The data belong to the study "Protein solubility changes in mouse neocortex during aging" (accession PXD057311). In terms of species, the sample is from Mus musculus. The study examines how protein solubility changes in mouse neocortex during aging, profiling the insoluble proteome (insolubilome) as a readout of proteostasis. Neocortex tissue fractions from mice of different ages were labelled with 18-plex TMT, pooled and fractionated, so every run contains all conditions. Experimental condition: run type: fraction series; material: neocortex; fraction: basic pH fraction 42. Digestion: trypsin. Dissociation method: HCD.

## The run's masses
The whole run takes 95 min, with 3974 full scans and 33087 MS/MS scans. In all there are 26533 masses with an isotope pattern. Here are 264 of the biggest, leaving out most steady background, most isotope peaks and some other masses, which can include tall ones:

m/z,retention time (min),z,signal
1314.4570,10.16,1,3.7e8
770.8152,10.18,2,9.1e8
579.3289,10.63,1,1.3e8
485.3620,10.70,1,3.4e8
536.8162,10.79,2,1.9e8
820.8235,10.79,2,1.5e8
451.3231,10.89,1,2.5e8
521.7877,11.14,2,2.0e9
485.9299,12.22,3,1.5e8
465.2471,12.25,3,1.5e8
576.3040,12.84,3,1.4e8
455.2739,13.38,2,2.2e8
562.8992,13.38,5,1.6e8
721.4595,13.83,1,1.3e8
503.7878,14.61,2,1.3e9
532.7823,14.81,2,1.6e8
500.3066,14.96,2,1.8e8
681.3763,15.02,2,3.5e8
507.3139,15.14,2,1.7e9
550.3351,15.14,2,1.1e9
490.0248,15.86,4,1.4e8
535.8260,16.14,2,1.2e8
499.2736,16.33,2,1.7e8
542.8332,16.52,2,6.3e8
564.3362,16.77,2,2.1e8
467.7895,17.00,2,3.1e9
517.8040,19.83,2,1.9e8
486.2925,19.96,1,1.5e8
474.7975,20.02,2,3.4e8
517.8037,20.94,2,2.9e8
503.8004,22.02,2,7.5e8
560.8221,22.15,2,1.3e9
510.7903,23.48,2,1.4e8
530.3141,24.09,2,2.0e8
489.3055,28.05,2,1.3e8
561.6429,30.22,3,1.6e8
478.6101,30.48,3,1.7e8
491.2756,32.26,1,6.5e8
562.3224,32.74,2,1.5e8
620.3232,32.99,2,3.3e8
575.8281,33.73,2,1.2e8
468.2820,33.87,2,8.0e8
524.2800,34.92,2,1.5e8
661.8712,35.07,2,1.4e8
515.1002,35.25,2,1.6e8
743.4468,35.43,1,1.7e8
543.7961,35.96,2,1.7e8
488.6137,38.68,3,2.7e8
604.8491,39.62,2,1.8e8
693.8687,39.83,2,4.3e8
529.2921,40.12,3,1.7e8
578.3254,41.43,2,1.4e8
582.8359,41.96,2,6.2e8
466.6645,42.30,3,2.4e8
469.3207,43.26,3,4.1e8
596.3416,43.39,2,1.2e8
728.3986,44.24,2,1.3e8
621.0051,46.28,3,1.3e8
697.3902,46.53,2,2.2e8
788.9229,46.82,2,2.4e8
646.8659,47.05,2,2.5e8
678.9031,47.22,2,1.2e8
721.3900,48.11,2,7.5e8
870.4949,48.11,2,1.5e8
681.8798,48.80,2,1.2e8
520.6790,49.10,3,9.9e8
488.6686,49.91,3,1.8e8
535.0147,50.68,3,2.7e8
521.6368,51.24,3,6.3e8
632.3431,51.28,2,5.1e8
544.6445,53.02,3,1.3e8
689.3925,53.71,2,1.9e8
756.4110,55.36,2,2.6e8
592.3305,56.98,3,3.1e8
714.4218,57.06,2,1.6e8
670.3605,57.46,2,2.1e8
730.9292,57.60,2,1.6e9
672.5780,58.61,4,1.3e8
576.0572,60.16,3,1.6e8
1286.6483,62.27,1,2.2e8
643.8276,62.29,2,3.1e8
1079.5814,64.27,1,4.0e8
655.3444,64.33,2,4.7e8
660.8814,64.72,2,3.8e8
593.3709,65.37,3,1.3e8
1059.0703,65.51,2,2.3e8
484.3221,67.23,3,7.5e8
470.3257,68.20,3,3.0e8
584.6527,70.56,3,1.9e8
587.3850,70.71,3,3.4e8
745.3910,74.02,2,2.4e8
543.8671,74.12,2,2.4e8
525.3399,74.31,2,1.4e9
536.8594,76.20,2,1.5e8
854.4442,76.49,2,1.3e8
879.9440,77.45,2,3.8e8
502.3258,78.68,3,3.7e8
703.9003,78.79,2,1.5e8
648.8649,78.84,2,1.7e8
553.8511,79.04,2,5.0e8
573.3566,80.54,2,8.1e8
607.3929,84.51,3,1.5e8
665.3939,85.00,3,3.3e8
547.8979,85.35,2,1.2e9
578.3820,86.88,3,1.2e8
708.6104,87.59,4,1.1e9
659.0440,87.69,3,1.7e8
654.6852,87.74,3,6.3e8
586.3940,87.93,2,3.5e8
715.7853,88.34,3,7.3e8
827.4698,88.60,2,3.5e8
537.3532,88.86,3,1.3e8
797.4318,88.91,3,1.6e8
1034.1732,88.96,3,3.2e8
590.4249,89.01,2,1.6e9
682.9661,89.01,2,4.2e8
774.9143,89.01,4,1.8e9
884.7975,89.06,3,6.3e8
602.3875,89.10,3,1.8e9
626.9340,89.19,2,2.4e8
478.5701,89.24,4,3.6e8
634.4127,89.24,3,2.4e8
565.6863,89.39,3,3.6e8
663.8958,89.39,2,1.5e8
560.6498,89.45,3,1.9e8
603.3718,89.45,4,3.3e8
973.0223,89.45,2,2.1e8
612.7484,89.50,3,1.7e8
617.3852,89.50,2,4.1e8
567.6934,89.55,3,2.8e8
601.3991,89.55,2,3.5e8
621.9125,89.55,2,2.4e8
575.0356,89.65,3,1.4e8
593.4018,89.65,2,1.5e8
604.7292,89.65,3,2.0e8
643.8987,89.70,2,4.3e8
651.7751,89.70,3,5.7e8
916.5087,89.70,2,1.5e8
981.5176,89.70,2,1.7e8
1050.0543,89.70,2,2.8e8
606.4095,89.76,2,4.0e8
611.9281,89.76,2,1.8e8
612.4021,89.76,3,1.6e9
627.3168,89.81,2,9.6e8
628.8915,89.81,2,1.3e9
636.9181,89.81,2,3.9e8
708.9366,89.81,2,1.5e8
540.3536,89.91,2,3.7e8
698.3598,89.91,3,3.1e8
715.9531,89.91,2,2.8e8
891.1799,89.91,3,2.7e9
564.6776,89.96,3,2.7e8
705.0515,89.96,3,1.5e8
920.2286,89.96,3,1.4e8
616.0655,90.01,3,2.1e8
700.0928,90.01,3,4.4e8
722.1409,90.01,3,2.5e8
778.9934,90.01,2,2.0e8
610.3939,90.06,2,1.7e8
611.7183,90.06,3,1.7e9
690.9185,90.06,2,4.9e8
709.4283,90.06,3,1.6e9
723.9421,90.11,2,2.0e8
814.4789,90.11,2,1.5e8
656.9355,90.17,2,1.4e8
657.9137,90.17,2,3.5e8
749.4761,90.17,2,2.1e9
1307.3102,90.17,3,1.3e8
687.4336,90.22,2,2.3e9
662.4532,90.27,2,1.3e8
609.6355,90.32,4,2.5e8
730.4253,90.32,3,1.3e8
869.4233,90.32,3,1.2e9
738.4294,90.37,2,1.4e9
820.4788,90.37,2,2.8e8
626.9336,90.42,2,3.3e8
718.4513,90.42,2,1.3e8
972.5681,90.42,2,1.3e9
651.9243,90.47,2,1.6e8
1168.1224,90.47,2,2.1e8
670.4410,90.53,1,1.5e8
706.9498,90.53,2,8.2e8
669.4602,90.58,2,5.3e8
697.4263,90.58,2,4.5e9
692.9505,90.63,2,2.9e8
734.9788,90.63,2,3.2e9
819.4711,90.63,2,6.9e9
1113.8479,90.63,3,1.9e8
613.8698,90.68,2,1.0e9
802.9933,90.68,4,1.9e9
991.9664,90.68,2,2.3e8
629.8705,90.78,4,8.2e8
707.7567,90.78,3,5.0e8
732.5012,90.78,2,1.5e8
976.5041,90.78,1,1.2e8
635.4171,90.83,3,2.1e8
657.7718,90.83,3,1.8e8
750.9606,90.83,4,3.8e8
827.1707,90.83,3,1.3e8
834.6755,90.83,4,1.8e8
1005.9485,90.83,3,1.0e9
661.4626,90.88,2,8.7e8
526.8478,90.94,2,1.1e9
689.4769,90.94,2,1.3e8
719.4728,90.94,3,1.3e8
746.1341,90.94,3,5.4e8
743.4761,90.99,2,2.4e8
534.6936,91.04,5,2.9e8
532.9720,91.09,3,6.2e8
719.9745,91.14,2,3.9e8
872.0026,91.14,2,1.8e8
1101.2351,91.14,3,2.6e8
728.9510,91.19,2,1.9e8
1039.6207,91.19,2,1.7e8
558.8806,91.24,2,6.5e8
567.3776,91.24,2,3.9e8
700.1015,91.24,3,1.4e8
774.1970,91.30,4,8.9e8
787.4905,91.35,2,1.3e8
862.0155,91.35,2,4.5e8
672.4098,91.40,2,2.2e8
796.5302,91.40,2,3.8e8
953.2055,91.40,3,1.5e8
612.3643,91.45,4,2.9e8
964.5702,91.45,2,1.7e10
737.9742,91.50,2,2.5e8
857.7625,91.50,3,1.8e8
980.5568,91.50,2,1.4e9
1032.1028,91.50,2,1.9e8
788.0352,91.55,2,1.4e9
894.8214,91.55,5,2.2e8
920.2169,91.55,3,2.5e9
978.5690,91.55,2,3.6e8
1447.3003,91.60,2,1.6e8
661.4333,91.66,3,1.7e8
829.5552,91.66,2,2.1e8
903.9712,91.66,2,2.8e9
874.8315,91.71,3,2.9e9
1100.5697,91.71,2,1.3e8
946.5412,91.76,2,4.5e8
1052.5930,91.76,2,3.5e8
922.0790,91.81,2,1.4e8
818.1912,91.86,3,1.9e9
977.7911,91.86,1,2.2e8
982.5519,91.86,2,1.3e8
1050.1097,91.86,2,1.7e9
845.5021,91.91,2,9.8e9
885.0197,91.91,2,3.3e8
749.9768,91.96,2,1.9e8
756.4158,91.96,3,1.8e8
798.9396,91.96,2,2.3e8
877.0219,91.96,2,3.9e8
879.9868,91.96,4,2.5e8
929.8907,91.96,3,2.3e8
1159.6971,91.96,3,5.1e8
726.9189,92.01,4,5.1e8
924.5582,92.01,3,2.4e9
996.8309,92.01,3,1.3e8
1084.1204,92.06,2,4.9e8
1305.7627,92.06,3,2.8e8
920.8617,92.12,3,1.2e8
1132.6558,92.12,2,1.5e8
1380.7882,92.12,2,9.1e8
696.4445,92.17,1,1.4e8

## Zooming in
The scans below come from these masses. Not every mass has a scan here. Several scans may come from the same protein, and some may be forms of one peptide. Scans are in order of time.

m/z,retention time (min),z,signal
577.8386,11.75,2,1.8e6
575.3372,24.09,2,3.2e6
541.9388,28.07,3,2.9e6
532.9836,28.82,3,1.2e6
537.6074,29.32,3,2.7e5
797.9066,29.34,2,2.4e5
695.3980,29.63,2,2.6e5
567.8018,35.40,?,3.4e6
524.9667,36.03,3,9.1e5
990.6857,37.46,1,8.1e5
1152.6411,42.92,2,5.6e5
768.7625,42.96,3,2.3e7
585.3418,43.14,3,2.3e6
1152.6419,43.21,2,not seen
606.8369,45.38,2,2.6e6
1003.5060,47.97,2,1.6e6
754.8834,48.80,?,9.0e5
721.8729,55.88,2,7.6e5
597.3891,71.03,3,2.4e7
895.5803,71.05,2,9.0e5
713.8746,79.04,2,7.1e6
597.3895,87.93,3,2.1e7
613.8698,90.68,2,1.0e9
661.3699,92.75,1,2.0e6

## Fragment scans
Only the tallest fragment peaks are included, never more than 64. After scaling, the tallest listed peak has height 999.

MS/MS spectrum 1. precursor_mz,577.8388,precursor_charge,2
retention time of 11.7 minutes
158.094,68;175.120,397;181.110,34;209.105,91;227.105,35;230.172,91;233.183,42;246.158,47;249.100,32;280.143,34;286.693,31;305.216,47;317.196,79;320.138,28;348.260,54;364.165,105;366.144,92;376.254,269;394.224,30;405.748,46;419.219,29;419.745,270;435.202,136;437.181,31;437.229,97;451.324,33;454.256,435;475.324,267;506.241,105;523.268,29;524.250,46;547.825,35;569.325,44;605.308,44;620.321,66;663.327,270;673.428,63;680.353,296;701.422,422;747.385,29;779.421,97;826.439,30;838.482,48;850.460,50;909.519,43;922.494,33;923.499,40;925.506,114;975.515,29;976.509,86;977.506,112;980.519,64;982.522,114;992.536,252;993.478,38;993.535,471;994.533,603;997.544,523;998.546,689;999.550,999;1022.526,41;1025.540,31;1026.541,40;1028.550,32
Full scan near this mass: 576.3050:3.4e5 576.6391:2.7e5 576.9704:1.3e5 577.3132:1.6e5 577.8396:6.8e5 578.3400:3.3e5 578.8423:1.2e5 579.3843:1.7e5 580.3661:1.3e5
Fragment annotation: 175.120 [y1+ +R] | 246.158 [y2+ +A] | 317.196 [y3+ +A] | 454.256 [y4+ +H] | 680.353 [y6+ +PE] | 779.421 [y7+ +V] | 376.254 [b1+ +[+304.2071]-A] | 475.324 [b2+ +V] | 701.422 [b4+ +PE] | 838.482 [b5+ +H] | 419.745 [b5++] | 909.519 [b6+ +A] | 158.094 [y1-NH3+] | 437.229 [y4-NH3+] | 663.327 [y6-NH3+] | 348.260 [a1+] | 673.428 [a4+] | 569.325 [prec-NH3++] | 280.143 [int HAA] | 364.165 [int PEH] | 435.202 [int PEHA] | 506.241 [int PEHAA] | 305.216 [intact tag]
Top hit: [+304.2071]-AVPEHAAR [very high, 99%]
From: Dynactin subunit 3 (Dctn3, Q9Z0Y1)

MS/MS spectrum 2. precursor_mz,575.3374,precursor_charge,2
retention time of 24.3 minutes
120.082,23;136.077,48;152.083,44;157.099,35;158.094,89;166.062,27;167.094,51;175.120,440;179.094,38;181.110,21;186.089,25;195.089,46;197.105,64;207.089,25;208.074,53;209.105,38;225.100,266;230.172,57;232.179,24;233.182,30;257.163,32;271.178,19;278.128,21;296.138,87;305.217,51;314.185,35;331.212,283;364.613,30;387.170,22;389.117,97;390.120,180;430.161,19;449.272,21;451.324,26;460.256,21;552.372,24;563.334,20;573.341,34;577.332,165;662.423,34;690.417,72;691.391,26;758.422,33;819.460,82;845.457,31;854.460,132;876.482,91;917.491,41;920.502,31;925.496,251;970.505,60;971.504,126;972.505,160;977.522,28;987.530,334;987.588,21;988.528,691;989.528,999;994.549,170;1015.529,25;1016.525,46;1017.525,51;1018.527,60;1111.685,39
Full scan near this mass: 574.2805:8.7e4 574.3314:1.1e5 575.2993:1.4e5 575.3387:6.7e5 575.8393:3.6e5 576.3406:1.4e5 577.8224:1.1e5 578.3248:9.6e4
Fragment annotation: 175.120 [y1+ +R] | 331.212 [y3+ +GV] | 460.256 [y4+ +E] | 573.341 [y5+ +I] | 758.422 [y7+ +GQ] | 449.272 [b2+ +[+304.2071]-SG] | 577.332 [b3+ +Q] | 690.417 [b4+ +I] | 819.460 [b5+ +E] | 876.482 [b6+ +G] | 158.094 [y1-NH3+] | 257.163 [y2-NH3+] | 314.185 [y3-NH3+] | 662.423 [a4+] | 305.217 [intact tag]
Top hit: [+304.2071]-SGQIEGVR [very high, 99%]
From: PH-interacting protein (Phip, Q8VDD9) (or a close relative)

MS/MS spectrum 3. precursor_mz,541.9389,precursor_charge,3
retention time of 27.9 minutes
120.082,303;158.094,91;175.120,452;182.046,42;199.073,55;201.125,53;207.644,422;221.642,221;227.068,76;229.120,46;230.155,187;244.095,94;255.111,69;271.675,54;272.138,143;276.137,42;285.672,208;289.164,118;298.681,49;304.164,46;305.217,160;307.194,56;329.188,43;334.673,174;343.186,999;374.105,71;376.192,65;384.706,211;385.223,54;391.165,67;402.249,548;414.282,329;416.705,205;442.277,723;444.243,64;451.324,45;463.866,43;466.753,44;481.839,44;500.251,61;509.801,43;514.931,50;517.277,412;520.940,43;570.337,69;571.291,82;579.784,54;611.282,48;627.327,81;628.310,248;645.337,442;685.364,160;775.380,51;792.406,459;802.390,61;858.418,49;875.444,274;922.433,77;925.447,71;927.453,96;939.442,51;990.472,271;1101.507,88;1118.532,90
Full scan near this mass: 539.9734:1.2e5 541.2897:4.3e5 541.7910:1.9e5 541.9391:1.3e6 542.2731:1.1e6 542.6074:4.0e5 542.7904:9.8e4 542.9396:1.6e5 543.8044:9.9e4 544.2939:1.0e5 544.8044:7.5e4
Fragment annotation: 175.120 [y1+ +R] | 289.164 [y2+ +N] | 402.249 [y3+ +L] | 517.277 [y4+ +D] | 645.337 [y5+ +Q] | 792.406 [y6+ +F] | 939.442 [y7+ +M[+15.9949]] | 442.277 [b1+ +[+304.2071]-H] | 221.642 [b1++] | 570.337 [b2+ +Q] | 285.672 [b2++] | 685.364 [b3+ +D] | 343.186 [b3++] | 416.705 [b4++ +M[+15.9949]] | 158.094 [y1-NH3+] | 272.138 [y2-NH3+] | 385.223 [y3-NH3+] | 500.251 [y4-NH3+] | 627.327 [y5-H2O+] | 628.310 [y5-NH3+] | 775.380 [y6-NH3+] | 875.444 [y7-CH4SO+] | 990.472 [y8-CH4SO+] | 1118.532 [y9-CH4SO+] | 334.673 [b3-NH3++] | 414.282 [a1+] | 201.125 [int DL-CO] | 229.120 [int DL] | 244.095 [int QD] | 276.137 [int FQ] | 391.165 [int FQD] | 120.082 [imm. F] | 305.217 [intact tag]
Top hit: [+304.2071]-HQDM[+15.9949]FQDLNR [very high, 99%]
From: Adhesion G protein-coupled receptor B1 (Adgrb1, Q3UHD1)

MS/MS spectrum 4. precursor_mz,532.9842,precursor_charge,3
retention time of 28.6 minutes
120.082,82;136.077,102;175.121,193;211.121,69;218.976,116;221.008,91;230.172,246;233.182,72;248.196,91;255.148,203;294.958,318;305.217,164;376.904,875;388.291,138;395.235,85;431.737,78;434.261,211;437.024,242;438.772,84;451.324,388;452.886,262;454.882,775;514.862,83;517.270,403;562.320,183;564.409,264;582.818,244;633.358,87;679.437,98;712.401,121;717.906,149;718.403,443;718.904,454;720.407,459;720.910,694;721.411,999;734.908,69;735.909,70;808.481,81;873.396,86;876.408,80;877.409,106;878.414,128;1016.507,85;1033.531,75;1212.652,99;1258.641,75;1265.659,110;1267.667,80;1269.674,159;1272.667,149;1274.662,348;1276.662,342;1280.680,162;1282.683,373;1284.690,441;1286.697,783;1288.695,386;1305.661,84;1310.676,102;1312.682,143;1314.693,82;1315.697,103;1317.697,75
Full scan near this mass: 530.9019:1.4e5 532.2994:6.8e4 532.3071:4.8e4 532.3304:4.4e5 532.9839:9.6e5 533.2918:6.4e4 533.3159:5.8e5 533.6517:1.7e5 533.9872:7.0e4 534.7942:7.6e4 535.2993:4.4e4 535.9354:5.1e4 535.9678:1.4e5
Fragment annotation: 451.324 [y1+ +K[+304.2071]] | 564.409 [y2+ +L] | 679.437 [y3+ +D] | 808.481 [y4+ +E] | 434.261 [b1+ +[+304.2071]-E] | 562.320 [b2+ +Q] | 633.358 [b3+ +A] | 395.235 [b4++ +R] | 1033.531 [b6+ +ED] | 517.270 [b6++] | 1016.507 [b6-NH3+] | 305.217 [intact tag]
Top hit: [+304.2071]-EQAREDLK[+304.2071] [high, 90%]
From: Kinesin heavy chain isoform 5C (Kif5c, P28738)

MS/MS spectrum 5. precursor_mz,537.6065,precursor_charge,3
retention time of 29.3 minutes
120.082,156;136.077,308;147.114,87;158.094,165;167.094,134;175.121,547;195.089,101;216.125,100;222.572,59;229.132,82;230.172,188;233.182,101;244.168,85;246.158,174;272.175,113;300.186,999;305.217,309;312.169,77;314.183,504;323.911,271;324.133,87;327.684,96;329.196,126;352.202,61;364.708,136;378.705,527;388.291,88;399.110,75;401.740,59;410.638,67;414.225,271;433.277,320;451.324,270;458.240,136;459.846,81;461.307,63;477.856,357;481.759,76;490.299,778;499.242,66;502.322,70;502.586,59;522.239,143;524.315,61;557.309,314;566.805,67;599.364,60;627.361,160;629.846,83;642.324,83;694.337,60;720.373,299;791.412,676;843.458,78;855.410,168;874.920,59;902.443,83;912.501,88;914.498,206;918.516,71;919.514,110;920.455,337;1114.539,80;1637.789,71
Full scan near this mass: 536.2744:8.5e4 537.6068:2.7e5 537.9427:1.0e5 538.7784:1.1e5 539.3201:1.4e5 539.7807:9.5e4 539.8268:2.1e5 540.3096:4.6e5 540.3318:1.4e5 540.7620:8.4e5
Fragment annotation: 175.121 [y1+ +R] | 246.158 [y2+ +A] | 522.239 [y4+ +EM[+15.9949]] | 855.410 [y7+ +AYV] | 433.277 [b1+ +[+304.2071]-Q] | 490.299 [b2+ +G] | 627.361 [b3+ +H] | 314.183 [b3++] | 378.705 [b4++ +E] | 414.225 [b5++ +A] | 158.094 [y1-NH3+] | 229.132 [y2-NH3+] | 329.196 [y3-CH4SO+] | 458.240 [y4-CH4SO+] | 557.309 [y5-CH4SO+] | 720.373 [y6-CH4SO+] | 791.412 [y7-CH4SO+] | 920.455 [y8-CH4SO+] | 1114.539 [y10-CH4SO+] | 599.364 [a3+] | 324.133 [int GHE] | 136.077 [imm. Y] | 305.217 [intact tag]
Top hit: [+304.2071]-QGHEAYVEM[+15.9949]AR [very high, 99%]
From: PH-interacting protein (Phip, Q8VDD9)

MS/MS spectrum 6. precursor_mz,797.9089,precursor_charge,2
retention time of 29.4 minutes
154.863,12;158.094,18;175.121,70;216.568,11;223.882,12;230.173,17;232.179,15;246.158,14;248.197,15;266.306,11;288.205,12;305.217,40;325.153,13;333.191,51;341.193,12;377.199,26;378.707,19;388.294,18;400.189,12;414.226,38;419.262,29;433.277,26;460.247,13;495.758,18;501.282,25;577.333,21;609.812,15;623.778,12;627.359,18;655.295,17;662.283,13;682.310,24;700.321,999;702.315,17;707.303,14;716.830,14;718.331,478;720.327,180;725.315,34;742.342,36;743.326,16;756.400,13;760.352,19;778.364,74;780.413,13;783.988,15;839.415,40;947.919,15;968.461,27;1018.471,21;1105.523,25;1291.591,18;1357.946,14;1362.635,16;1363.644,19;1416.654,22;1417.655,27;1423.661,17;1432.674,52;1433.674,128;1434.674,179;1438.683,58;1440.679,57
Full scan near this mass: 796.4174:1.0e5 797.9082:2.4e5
Compared with scan 5, the neutral mass is about 15.99 Da lighter. Shared peaks include scan 5's b1+, b3+, b5++, y1+ and y2+. Shifted by that mass: that scan's y7+ to 839.415.
Fragment annotation: 175.121 [y1+ +R] | 246.158 [y2+ +A] | 377.199 [y3+ +M] | 839.415 [y7+] | 968.461 [y8+ +E] | 1105.523 [y9+ +H] | 433.277 [b1+ +[+304.2071]-Q] | 627.359 [b3+ +GH] | 756.400 [b4+ +E] | 414.226 [b5++ +A] | 495.758 [b6++ +Y] | 609.812 [b8++ +VE] | 158.094 [y1-NH3+] | 305.217 [intact tag]
Top hit: [+304.2071]-QGHEAYVEMAR [high, 90%]
From: PH-interacting protein (Phip, Q8VDD9)

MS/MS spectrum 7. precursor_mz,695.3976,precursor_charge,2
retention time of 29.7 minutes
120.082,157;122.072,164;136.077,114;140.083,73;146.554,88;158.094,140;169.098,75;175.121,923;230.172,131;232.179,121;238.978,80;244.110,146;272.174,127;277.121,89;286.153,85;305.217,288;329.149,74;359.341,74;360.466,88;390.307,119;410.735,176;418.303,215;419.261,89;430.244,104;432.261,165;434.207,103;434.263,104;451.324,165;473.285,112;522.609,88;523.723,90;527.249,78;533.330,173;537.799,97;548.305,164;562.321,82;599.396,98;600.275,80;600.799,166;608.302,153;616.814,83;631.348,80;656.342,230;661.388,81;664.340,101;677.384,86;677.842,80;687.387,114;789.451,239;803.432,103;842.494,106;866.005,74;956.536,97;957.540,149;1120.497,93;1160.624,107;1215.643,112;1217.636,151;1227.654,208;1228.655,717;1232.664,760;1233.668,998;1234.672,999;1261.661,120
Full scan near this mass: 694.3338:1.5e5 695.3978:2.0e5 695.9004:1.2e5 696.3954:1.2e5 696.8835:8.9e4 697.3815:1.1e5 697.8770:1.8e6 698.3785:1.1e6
Fragment annotation: 175.121 [y1+ +R] | 473.285 [y4+ +AQV] | 842.494 [y7+ +LQQ] | 956.536 [y8+ +N] | 434.263 [b1+ +[+304.2071]-E] | 548.305 [b2+ +N] | 661.388 [b3+ +L] | 789.451 [b4+ +Q] | 158.094 [y1-NH3+] | 305.217 [intact tag]
Top hit: [+304.2071]-ENLQQAQVR [very high, 99%]
From: Immunity-related GTPase family M protein 3 (Igtp, Q9DCE9)

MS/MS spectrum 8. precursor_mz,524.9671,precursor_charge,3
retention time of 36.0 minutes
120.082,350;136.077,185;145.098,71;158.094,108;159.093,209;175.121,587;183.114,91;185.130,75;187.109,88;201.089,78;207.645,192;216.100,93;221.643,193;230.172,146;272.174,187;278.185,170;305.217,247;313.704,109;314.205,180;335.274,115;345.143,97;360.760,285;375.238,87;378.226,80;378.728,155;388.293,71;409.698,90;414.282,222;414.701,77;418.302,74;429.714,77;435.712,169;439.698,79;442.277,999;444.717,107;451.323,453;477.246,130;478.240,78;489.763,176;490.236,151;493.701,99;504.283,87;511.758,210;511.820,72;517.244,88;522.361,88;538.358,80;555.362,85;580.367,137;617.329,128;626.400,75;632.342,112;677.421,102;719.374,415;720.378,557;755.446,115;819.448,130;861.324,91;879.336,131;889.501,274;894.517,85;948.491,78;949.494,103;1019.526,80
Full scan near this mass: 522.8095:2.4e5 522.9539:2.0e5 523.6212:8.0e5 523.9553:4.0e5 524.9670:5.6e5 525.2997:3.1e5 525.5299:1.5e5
Fragment annotation: 175.121 [y1+ +R] | 375.238 [y3+ +VT] | 504.283 [y4+ +E] | 632.342 [y5+ +Q] | 719.374 [y6+ +S] | 442.277 [b1+ +[+304.2071]-H] | 221.643 [b1++] | 555.362 [b2+ +I] | 278.185 [b2++] | 626.400 [b3+ +A] | 313.704 [b3++] | 755.446 [b4+ +E] | 378.226 [b4++] | 158.094 [y1-NH3+] | 414.282 [a1+] | 345.143 [int SQE] | 305.217 [intact tag]
Top hit: [+304.2071]-HIAEVSQEVTR [very high, 99%]
From: Syntaxin-binding protein 1 (Stxbp1, O08599)

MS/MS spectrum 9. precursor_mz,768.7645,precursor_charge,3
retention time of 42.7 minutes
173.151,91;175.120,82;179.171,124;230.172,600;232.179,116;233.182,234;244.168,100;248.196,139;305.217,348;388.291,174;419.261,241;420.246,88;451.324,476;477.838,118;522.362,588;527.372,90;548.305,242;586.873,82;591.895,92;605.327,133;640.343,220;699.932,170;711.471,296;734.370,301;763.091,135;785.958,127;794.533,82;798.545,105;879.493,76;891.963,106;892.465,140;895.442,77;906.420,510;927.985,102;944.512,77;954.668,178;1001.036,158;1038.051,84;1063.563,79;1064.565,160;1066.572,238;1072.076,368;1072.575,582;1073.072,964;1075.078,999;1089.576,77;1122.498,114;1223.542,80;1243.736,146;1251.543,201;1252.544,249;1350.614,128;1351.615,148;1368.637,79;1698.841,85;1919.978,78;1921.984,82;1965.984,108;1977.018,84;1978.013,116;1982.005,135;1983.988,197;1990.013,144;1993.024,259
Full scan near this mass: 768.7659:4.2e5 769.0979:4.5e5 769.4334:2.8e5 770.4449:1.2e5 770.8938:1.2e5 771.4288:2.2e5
Fragment annotation: 451.324 [y1+ +K[+304.2071]] | 522.362 [y2+ +A] | 954.668 [y3+ +K[+304.2071]] | 477.838 [y3++] | 527.372 [y4++ +V] | 591.895 [y5++ +E] | 699.932 [y7++ +SE] | 785.958 [y9++ +GD] | 419.261 [b1+ +[+304.2071]-N] | 548.305 [b2+ +E] | 605.327 [b3+ +G] | 734.370 [b4+ +E] | 906.420 [b6+ +GD] | 1122.498 [b8+ +SE] | 1251.543 [b9+ +E] | 1350.614 [b10+ +V] | 891.963 [b11++ +K[+304.2071]] | 1223.542 [a9+] | 763.091 [prec-NH3+++] | 305.217 [intact tag] | 892.465 [b11++ M+1] | 1252.544 [b9+ M+1] | 1351.615 [b10+ M+1]
Top hit: [+304.2071]-NEGEGDSEEVK[+304.2071]AK[+304.2071] [very high, 99%]
From: CAAX prenyl protease 1 homolog (Zmpste24, Q80W54)

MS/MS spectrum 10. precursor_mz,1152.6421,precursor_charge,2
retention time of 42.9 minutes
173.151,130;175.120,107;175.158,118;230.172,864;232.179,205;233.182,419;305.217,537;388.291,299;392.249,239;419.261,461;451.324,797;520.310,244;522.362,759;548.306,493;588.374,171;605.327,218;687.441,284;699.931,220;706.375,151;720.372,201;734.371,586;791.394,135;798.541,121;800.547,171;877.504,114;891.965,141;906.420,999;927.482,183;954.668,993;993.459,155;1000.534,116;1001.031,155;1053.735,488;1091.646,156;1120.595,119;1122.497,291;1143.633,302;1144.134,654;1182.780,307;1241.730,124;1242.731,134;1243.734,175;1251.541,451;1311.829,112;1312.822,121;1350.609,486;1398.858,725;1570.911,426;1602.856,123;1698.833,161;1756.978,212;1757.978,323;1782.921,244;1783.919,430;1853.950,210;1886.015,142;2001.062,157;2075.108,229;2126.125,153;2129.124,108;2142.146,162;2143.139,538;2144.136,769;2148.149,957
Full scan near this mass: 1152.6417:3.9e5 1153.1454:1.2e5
The same neutral mass as scan 9, in a different charge state and at about the same time. Shared peaks include scan 9's b8+, b9+, b10+, b11++, y1+, y2+, y3+ and y7++.
Fragment annotation: 451.324 [y1+ +K[+304.2071]] | 522.362 [y2+ +A] | 954.668 [y3+ +K[+304.2071]] | 1053.735 [y4+ +V] | 1182.780 [y5+ +E] | 1311.829 [y6+ +E] | 1398.858 [y7+ +S] | 699.931 [y7++] | 1570.911 [y9+ +GD] | 1756.978 [y11+ +GE] | 1886.015 [y12+ +E] | 419.261 [b1+ +[+304.2071]-N] | 548.306 [b2+ +E] | 605.327 [b3+ +G] | 734.371 [b4+ +E] | 791.394 [b5+ +G] | 906.420 [b6+ +D] | 993.459 [b7+ +S] | 1122.497 [b8+ +E] | 1251.541 [b9+ +E] | 1350.609 [b10+ +V] | 1782.921 [b11+ +K[+304.2071]] | 891.965 [b11++] | 1853.950 [b12+ +A] | 927.482 [b12++] | 520.310 [a2+] | 706.375 [a4+] | 1143.633 [prec-H2O++] | 1144.134 [prec-NH3++] | 305.217 [intact tag] | 1312.822 [y6+ M+1] | 1757.978 [y11+ M+1] | 1783.919 [b11+ M+1]
Top hit: [+304.2071]-NEGEGDSEEVK[+304.2071]AK[+304.2071] [very high, 99%]
From: CAAX prenyl protease 1 homolog (Zmpste24, Q80W54)

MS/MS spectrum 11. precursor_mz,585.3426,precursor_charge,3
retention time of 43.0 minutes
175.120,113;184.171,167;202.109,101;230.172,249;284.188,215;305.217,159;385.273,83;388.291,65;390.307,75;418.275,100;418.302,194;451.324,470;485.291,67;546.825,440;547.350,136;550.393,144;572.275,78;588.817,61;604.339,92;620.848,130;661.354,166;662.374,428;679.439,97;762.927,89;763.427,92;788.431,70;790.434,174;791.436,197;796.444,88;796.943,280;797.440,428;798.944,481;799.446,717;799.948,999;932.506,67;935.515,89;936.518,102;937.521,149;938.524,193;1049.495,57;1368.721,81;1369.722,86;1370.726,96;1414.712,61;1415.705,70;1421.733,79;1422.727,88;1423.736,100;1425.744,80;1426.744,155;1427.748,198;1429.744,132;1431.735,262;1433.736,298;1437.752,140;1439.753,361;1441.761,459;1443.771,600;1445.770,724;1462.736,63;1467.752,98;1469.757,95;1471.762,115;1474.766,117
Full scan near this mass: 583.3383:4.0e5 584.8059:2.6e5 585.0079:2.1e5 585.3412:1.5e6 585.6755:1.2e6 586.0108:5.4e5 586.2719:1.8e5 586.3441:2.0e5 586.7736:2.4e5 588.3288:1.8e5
Fragment annotation: 451.324 [y1+ +K[+304.2071]] | 550.393 [y2+ +V] | 679.439 [y3+ +E] | 418.275 [y4++ +R] | 546.825 [y6++ +QE] | 604.339 [y7++ +D] | 418.302 [b1+ +[+304.2071]-I] | 547.350 [b2+ +E] | 662.374 [b3+ +D] | 790.434 [b4+ +Q] | 390.307 [a1+] | 305.217 [intact tag]
Top hit: [+304.2071]-IEDQEREVK[+304.2071] [very high, 99%]
From: Kinesin heavy chain isoform 5C (Kif5c, P28738)

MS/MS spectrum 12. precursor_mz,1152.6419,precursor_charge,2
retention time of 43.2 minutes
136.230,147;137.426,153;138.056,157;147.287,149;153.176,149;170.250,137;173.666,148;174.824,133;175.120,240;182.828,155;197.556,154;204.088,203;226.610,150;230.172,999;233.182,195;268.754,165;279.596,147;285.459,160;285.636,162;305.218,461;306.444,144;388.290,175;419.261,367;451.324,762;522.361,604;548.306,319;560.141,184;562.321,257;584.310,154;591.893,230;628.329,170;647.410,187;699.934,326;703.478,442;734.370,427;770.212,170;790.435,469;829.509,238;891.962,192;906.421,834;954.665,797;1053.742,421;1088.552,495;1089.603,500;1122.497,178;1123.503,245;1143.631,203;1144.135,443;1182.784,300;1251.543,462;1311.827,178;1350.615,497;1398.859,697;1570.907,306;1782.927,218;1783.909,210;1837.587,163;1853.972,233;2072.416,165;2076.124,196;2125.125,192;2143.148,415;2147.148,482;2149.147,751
The same precursor as scan 10 and at about the same time. The peaks in common include that scan's y2+, y3+, y4+, y5+, y6+, y7+, y7++ and y9+.
Fragment annotation: 451.324 [y1+ +K[+304.2071]] | 522.361 [y2+ +A] | 954.665 [y3+ +K[+304.2071]] | 1053.742 [y4+ +V] | 1182.784 [y5+ +E] | 1311.827 [y6+ +E] | 1398.859 [y7+ +S] | 699.934 [y7++] | 1570.907 [y9+ +GD] | 419.261 [b1+ +[+304.2071]-N] | 548.306 [b2+ +E] | 734.370 [b4+ +GE] | 906.421 [b6+ +GD] | 1122.497 [b8+ +SE] | 1251.543 [b9+ +E] | 1350.615 [b10+ +V] | 1782.927 [b11+ +K[+304.2071]] | 891.962 [b11++] | 1853.972 [b12+ +A] | 647.410 [y6-H2O++] | 1143.631 [prec-H2O++] | 1144.135 [prec-NH3++] | 305.218 [intact tag] | 1123.503 [b8+ M+1]
Top hit: [+304.2071]-NEGEGDSEEVK[+304.2071]AK[+304.2071] [very high, 99%]
From: CAAX prenyl protease 1 homolog (Zmpste24, Q80W54)

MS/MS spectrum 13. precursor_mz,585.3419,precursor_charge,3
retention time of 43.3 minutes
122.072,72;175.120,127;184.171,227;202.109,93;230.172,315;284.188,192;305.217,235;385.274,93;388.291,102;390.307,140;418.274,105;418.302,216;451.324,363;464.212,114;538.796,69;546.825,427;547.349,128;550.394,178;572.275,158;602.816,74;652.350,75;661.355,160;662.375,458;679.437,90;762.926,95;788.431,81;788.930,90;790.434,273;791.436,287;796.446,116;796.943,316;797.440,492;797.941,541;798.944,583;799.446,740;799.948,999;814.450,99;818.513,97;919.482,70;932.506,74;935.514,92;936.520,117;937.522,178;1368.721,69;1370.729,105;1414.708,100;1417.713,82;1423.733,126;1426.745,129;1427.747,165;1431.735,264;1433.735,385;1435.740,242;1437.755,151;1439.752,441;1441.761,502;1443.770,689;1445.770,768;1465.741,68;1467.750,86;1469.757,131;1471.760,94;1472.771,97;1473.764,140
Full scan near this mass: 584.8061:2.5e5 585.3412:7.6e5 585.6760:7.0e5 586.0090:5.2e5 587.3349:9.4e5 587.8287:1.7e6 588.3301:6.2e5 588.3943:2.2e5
The same precursor as scan 11 and at about the same time. The peaks in common include scan 11's b2+, b3+, b4+, y1+, y2+, y3+, y4++ and y6++.
Fragment annotation: 451.324 [y1+ +K[+304.2071]] | 550.394 [y2+ +V] | 679.437 [y3+ +E] | 418.274 [y4++ +R] | 546.825 [y6++ +QE] | 418.302 [b1+ +[+304.2071]-I] | 547.349 [b2+ +E] | 662.375 [b3+ +D] | 790.434 [b4+ +Q] | 919.482 [b5+ +E] | 602.816 [b7++ +RE] | 652.350 [b8++ +V] | 818.513 [y4-NH3+] | 390.307 [a1+] | 305.217 [intact tag]
Top hit: [+304.2071]-IEDQEREVK[+304.2071] [very high, 99%]
From: Kinesin heavy chain isoform 5C (Kif5c, P28738)

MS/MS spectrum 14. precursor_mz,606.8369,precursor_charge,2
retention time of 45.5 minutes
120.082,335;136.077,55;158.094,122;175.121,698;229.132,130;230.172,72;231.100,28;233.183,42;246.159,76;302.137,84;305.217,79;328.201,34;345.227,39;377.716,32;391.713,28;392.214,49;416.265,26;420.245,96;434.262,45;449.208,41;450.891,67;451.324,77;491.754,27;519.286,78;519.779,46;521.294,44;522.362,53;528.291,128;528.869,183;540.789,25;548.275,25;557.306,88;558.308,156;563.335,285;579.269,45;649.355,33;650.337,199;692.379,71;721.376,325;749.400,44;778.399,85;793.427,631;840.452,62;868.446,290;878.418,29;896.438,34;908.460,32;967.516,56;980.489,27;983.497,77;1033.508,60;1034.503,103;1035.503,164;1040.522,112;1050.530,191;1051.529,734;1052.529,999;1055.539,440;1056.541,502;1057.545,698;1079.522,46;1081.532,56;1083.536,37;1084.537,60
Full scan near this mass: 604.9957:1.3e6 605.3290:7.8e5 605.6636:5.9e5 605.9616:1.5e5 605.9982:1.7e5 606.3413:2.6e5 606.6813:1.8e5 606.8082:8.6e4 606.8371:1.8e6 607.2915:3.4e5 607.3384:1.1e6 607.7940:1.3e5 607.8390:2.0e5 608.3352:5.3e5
Fragment annotation: 175.121 [y1+ +R] | 246.159 [y2+ +A] | 345.227 [y3+ +V] | 563.335 [y5+ +AF] | 692.379 [y6+ +E] | 793.427 [y7+ +T] | 420.245 [b1+ +[+304.2071]-D] | 521.294 [b2+ +T] | 650.337 [b3+ +E] | 721.376 [b4+ +A] | 868.446 [b5+ +F] | 967.516 [b6+ +V] | 158.094 [y1-NH3+] | 229.132 [y2-NH3+] | 328.201 [y3-NH3+] | 840.452 [a5+] | 302.137 [int TEA] | 449.208 [int TEAF] | 120.082 [imm. F] | 305.217 [intact tag]
Top hit: [+304.2071]-DTEAFVAR [very high, 99%]
From: Peroxisomal ATPase PEX1 (Pex1, Q5BL07)

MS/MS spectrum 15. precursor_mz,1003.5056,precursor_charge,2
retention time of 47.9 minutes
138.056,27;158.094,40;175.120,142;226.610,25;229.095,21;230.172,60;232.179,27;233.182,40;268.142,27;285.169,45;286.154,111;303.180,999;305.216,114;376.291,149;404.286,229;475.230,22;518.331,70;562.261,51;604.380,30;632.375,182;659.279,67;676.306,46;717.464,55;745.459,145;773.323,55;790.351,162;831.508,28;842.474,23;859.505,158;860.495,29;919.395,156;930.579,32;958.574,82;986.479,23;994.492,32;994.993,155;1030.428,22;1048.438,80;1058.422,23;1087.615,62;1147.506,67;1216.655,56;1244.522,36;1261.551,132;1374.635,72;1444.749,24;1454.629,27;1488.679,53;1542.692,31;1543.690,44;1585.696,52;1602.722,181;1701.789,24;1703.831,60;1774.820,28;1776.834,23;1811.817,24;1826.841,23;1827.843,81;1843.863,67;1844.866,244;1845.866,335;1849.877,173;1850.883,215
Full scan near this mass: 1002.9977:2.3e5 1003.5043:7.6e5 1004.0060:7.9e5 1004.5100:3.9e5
Fragment annotation: 175.120 [y1+ +R] | 303.180 [y2+ +Q] | 475.230 [y4+ +GD] | 562.261 [y5+ +S] | 676.306 [y6+ +N] | 790.351 [y7+ +N] | 919.395 [y8+ +E] | 1048.438 [y9+ +E] | 1147.506 [y10+ +V] | 1261.551 [y11+ +N] | 1374.635 [y12+ +L] | 1488.679 [y13+ +N] | 1602.722 [y14+ +N] | 404.286 [b1+ +[+304.2071]-V] | 518.331 [b2+ +N] | 632.375 [b3+ +N] | 745.459 [b4+ +L] | 859.505 [b5+ +N] | 958.574 [b6+ +V] | 1087.615 [b7+ +E] | 1216.655 [b8+ +E] | 1444.749 [b10+ +NN] | 1703.831 [b13+ +SGD] | 158.094 [y1-NH3+] | 285.169 [y2-H2O+] | 286.154 [y2-NH3+] | 659.279 [y6-NH3+] | 773.323 [y7-NH3+] | 1030.428 [y9-H2O+] | 1244.522 [y11-NH3+] | 1585.696 [y14-NH3+] | 842.474 [b5-NH3+] | 376.291 [a1+] | 604.380 [a3+] | 717.464 [a4+] | 831.508 [a5+] | 930.579 [a6+] | 994.492 [prec-H2O++] | 994.993 [prec-NH3++] | 229.095 [int NN] | 305.216 [intact tag]
Top hit: [+304.2071]-VNNLNVEENNSGDQR [very high, 99%]
From: Melanoma-associated antigen D1 (Maged1, Q9QYH6)

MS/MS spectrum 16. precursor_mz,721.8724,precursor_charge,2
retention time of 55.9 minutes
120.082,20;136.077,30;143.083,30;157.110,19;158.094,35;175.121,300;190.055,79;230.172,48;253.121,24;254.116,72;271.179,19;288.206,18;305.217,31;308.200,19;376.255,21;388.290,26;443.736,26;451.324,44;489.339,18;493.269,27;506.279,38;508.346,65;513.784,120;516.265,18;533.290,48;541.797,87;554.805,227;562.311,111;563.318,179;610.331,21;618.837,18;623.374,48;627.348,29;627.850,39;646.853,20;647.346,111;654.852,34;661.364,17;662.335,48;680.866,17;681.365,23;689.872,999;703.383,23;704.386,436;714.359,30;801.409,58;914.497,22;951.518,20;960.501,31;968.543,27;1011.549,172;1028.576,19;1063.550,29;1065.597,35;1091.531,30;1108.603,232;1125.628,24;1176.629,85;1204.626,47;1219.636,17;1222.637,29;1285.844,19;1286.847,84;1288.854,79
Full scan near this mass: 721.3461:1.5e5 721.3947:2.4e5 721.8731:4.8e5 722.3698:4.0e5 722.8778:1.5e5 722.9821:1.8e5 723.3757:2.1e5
Fragment annotation: 175.121 [y1+ +R] | 288.206 [y2+ +L] | 533.290 [y4+ +NM] | 662.335 [y5+ +E] | 1028.576 [y8+ +PIR] | 1125.628 [y9+ +P] | 563.318 [y9++] | 627.348 [y10++ +Q] | 190.055 [b1+ +[+42.0106]-M[+15.9949]] | 157.110 [y1-H2O+] | 158.094 [y1-NH3+] | 271.179 [y2-NH3+] | 516.265 [y4-NH3+] | 801.409 [y6-NH3+] | 914.497 [y7-NH3+] | 1011.549 [y8-NH3+] | 506.279 [y8-NH3++] | 1108.603 [y9-NH3+] | 554.805 [y9-NH3++] | 618.837 [y10-NH3++] | 254.116 [b2-CH4SO+] | 960.501 [b8-CH4SO+] | 1204.626 [b10-CH4SO+] | 689.872 [prec-CH4SO++] | 308.200 [int PPI] | 627.850 [y10++ M+1]
Top hit: [+42.0106]-M[+15.9949]QPPIRENMLR [very high, 99%]
From: Protein-arginine deiminase type-2 (Padi2, Q08642)

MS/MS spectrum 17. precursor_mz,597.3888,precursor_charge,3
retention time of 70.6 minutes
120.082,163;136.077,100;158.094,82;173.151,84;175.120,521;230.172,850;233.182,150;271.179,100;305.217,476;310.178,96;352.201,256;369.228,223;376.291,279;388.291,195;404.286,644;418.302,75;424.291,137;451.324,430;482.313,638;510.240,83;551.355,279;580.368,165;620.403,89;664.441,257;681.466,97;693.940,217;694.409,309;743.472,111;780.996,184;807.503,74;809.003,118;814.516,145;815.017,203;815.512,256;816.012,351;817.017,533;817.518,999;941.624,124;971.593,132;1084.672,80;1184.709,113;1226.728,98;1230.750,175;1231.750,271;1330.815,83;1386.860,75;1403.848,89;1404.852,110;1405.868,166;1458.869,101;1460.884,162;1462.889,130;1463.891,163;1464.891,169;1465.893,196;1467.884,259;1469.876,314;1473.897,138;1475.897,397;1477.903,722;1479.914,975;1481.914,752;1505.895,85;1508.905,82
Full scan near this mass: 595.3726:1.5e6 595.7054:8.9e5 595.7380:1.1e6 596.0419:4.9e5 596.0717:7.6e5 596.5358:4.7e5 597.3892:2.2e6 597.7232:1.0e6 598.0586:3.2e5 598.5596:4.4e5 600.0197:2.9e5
Fragment annotation: 451.324 [y1+ +K[+304.2071]] | 580.368 [y2+ +E] | 694.409 [y3+ +N] | 620.403 [y5++ +LK[+304.2071]] | 1386.860 [y6+ +F] | 693.940 [y6++] | 404.286 [b1+ +[+304.2071]-V] | 551.355 [b2+ +F] | 664.441 [b3+ +L] | 376.291 [a1+] | 120.082 [imm. F] | 305.217 [intact tag]
Top hit: [+304.2071]-VFLK[+304.2071]NEK[+304.2071] [very high, 99%]
From: Inorganic pyrophosphatase (Ppa1, Q9D819)

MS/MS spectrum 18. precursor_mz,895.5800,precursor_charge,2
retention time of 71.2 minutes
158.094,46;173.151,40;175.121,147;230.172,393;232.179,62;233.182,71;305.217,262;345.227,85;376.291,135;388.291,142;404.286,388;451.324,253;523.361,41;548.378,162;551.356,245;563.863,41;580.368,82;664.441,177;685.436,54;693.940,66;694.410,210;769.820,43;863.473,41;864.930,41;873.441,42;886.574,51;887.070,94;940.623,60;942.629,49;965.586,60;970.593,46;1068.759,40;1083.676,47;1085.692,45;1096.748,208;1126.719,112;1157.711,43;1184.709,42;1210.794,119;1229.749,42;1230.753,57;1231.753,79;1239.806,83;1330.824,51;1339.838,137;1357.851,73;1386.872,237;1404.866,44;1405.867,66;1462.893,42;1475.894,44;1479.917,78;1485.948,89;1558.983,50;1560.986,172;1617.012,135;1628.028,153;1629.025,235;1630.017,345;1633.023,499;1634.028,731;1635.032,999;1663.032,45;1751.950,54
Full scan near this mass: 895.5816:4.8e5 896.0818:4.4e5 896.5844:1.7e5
Same neutral mass as scan 17, at another charge. Shared peaks include scan 17's b1+, b2+, b3+, y1+, y2+, y3+, y6+ and y6++.
Fragment annotation: 451.324 [y1+ +K[+304.2071]] | 580.368 [y2+ +E] | 694.410 [y3+ +N] | 1126.719 [y4+ +K[+304.2071]] | 563.863 [y4++] | 1239.806 [y5+ +L] | 1386.872 [y6+ +F] | 693.940 [y6++] | 404.286 [b1+ +[+304.2071]-V] | 551.356 [b2+ +F] | 664.441 [b3+ +L] | 1096.748 [b4+ +K[+304.2071]] | 1210.794 [b5+ +N] | 1339.838 [b6+ +E] | 376.291 [a1+] | 523.361 [a2+] | 1068.759 [a4+] | 886.574 [prec-H2O++] | 887.070 [prec-NH3++] | 305.217 [intact tag]
Top hit: [+304.2071]-VFLK[+304.2071]NEK[+304.2071] [very high, 99%]
From: Inorganic pyrophosphatase (Ppa1, Q9D819)

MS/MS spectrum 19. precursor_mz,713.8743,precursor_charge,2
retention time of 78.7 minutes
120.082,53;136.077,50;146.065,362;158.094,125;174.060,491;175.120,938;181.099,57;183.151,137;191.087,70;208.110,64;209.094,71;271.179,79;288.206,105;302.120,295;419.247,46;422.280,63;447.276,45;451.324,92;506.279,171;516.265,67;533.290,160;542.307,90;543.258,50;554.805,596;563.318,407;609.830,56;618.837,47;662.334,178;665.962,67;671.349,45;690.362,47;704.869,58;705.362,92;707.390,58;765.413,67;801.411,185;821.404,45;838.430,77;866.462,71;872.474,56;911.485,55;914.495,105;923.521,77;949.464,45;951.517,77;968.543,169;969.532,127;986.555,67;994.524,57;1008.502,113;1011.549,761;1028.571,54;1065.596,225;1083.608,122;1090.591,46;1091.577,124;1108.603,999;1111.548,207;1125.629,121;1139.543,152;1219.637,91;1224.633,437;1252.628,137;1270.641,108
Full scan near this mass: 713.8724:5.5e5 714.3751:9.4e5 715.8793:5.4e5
Relative to scan 16, the neutral mass is about 16.00 Da lighter. The peaks in common include scan 16's y1+, y2+, y4+, y5+, y8+, y9+ and y9++. Shifted by that mass: scan 16's b1+ to 174.060.
Fragment annotation: 175.120 [y1+ +R] | 288.206 [y2+ +L] | 419.247 [y3+ +M] | 533.290 [y4+ +N] | 662.334 [y5+ +E] | 1028.571 [y8+ +PIR] | 1125.629 [y9+ +P] | 563.318 [y9++] | 174.060 [b1+ +[+42.0106]-M] | 302.120 [b2+ +Q] | 765.413 [b6+] | 1008.502 [b8+ +EN] | 1139.543 [b9+ +M] | 1252.628 [b10+ +L] | 158.094 [y1-NH3+] | 271.179 [y2-NH3+] | 516.265 [y4-NH3+] | 801.411 [y6-NH3+] | 914.495 [y7-NH3+] | 1011.549 [y8-NH3+] | 506.279 [y8-NH3++] | 1108.603 [y9-NH3+] | 554.805 [y9-NH3++] | 618.837 [y10-NH3++] | 146.065 [a1+] | 1111.548 [a9+] | 1224.633 [a10+] | 704.869 [prec-H2O++] | 705.362 [prec-NH3++] | 707.390 [int PPIREN]
Top hit: [+42.0106]-MQPPIRENMLR [very high, 99%]
From: Protein-arginine deiminase type-2 (Padi2, Q08642)

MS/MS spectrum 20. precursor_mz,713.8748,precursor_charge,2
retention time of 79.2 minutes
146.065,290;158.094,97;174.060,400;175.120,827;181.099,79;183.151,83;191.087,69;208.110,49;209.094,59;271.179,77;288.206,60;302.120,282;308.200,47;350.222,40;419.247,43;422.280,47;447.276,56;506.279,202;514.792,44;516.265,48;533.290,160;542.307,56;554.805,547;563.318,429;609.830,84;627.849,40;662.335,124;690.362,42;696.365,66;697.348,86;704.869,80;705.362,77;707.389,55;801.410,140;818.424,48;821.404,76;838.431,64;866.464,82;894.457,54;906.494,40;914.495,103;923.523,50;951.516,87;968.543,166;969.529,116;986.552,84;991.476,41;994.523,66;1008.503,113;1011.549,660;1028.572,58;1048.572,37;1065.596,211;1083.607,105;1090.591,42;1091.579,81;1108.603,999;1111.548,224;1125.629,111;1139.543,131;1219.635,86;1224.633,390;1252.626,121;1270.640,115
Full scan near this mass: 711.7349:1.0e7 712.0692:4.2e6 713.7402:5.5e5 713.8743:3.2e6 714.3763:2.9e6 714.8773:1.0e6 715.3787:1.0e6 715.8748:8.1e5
The same precursor as scan 19. The peaks in common include scan 19's y1+, y2+, y3+, y4+, y5+, y8+, y9+ and y9++.
Fragment annotation: 175.120 [y1+ +R] | 288.206 [y2+ +L] | 419.247 [y3+ +M] | 533.290 [y4+ +N] | 662.335 [y5+ +E] | 1028.572 [y8+ +PIR] | 514.792 [y8++] | 1125.629 [y9+ +P] | 563.318 [y9++] | 174.060 [b1+ +[+42.0106]-M] | 302.120 [b2+ +Q] | 894.457 [b7+] | 1008.503 [b8+ +N] | 1139.543 [b9+ +M] | 1252.626 [b10+ +L] | 158.094 [y1-NH3+] | 271.179 [y2-NH3+] | 516.265 [y4-NH3+] | 801.410 [y6-NH3+] | 914.495 [y7-NH3+] | 1011.549 [y8-NH3+] | 506.279 [y8-NH3++] | 1108.603 [y9-NH3+] | 554.805 [y9-NH3++] | 991.476 [b8-NH3+] | 146.065 [a1+] | 866.464 [a7+] | 1111.548 [a9+] | 1224.633 [a10+] | 704.869 [prec-H2O++] | 705.362 [prec-NH3++] | 308.200 [int PPI] | 707.389 [int PPIREN]
Top hit: [+42.0106]-MQPPIRENMLR [very high, 99%]
From: Protein-arginine deiminase type-2 (Padi2, Q08642)

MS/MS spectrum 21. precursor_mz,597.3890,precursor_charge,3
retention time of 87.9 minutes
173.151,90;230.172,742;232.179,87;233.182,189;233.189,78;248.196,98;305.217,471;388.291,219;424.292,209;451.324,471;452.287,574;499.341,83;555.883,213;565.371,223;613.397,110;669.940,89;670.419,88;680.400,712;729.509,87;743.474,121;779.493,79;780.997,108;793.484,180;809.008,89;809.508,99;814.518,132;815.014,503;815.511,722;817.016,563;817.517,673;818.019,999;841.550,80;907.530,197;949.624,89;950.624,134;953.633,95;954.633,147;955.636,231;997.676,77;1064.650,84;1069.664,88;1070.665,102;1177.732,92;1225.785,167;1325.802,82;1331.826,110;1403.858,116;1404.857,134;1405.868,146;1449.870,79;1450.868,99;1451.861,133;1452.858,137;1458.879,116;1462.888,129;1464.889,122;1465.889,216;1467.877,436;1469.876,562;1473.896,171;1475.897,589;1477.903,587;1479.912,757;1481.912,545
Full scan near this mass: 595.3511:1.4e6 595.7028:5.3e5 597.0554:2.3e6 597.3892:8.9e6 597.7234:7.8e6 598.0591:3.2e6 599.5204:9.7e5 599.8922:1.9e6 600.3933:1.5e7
Fragment annotation: 451.324 [y1+ +K[+304.2071]] | 793.484 [y5+] | 1225.785 [y6+ +K[+304.2071]] | 613.397 [y6++] | 669.940 [y7++ +I] | 452.287 [b1+ +[+304.2071]-F] | 565.371 [b2+ +I] | 997.676 [b3+ +K[+304.2071]] | 499.341 [b3++] | 670.419 [b7++] | 424.292 [a1+] | 305.217 [intact tag]
Top hit: [+304.2071]-FIK[+304.2071]GSTPK[+304.2071] [high, 85%]
From: CTD small phosphatase-like protein 2 (Ctdspl2, Q8BG15)

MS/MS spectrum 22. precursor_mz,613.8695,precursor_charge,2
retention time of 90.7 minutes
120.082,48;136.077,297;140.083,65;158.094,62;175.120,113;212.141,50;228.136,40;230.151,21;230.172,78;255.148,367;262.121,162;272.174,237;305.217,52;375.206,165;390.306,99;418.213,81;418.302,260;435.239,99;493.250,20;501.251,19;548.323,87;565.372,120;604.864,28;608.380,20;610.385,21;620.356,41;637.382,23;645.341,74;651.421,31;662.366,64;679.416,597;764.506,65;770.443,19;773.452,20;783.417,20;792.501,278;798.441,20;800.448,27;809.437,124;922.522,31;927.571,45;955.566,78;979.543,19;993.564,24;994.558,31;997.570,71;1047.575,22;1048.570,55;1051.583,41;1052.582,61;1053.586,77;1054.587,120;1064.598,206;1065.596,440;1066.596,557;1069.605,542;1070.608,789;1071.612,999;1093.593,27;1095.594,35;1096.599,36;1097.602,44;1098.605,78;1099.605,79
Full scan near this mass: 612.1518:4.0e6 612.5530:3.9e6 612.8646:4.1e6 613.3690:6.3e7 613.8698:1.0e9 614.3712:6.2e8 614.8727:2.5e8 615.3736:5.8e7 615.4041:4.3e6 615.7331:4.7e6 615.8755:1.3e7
Fragment annotation: 175.120 [y1+ +R] | 272.174 [y2+ +P] | 435.239 [y3+ +Y] | 548.323 [y4+ +L] | 662.366 [y5+ +N] | 809.437 [y6+ +F] | 418.302 [b1+ +[+304.2071]-I] | 565.372 [b2+ +F] | 679.416 [b3+ +N] | 792.501 [b4+ +L] | 955.566 [b5+ +Y] | 158.094 [y1-NH3+] | 255.148 [y2-NH3+] | 418.213 [y3-NH3+] | 645.341 [y5-NH3+] | 390.306 [a1+] | 651.421 [a3+] | 764.506 [a4+] | 927.571 [a5+] | 604.864 [prec-H2O++] | 375.206 [int FNL] | 120.082 [imm. F] | 136.077 [imm. Y] | 305.217 [intact tag]
Top hit: [+304.2071]-IFNLYPR [very high, 99%]
From: Dihydropyrimidinase-related protein 1 (Crmp1, P97427) (or a close relative)

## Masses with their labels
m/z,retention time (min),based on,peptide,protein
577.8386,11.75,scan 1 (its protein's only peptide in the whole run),[+304.2071]-AVPEHAAR,Dctn3 (rests on one peptide)
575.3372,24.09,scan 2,[+304.2071]-SGQIEGVR,Phip (or a close relative)
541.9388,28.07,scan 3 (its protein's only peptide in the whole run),[+304.2071]-HQDM[+15.9949]FQDLNR,Adgrb1 (rests on one peptide)
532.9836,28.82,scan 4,[+304.2071]-EQAREDLK[+304.2071],Kif5c
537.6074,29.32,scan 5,[+304.2071]-QGHEAYVEM[+15.9949]AR,Phip
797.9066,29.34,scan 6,[+304.2071]-QGHEAYVEMAR,Phip
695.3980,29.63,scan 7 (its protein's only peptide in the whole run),[+304.2071]-ENLQQAQVR,Igtp (rests on one peptide)
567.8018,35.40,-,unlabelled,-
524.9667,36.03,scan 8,[+304.2071]-HIAEVSQEVTR,Stxbp1
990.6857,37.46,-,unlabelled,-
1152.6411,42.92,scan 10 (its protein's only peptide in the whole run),[+304.2071]-NEGEGDSEEVK[+304.2071]AK[+304.2071],Zmpste24 (rests on one peptide)
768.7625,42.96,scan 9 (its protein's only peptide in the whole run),[+304.2071]-NEGEGDSEEVK[+304.2071]AK[+304.2071],Zmpste24 (rests on one peptide)
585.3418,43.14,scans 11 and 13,[+304.2071]-IEDQEREVK[+304.2071],Kif5c
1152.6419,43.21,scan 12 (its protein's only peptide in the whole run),[+304.2071]-NEGEGDSEEVK[+304.2071]AK[+304.2071],Zmpste24 (rests on one peptide)
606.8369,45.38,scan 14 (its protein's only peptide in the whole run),[+304.2071]-DTEAFVAR,Pex1 (rests on one peptide)
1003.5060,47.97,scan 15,[+304.2071]-VNNLNVEENNSGDQR,Maged1
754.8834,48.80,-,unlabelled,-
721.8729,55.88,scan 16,[+42.0106]-M[+15.9949]QPPIRENMLR,Padi2
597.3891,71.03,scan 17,[+304.2071]-VFLK[+304.2071]NEK[+304.2071],Ppa1
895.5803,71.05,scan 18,[+304.2071]-VFLK[+304.2071]NEK[+304.2071],Ppa1
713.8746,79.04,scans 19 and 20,[+42.0106]-MQPPIRENMLR,Padi2
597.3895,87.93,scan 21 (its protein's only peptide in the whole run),[+304.2071]-FIK[+304.2071]GSTPK[+304.2071],Ctdspl2 (rests on one peptide)
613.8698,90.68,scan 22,[+304.2071]-IFNLYPR,Crmp1 (or a close relative)
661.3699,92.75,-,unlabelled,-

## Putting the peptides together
- Scans 2, 5 and 6: 2 peptides of PH-interacting protein (Phip, Q8VDD9). These scans cover residues 692-699 and 969-979 of its 1821 residues. 1 of the peptides could also come from a close relative.
- Scans 4, 11 and 13: 2 peptides of Kinesin heavy chain isoform 5C (Kif5c, P28738). These scans cover residues 757-765 and 777-784 of its 956 residues.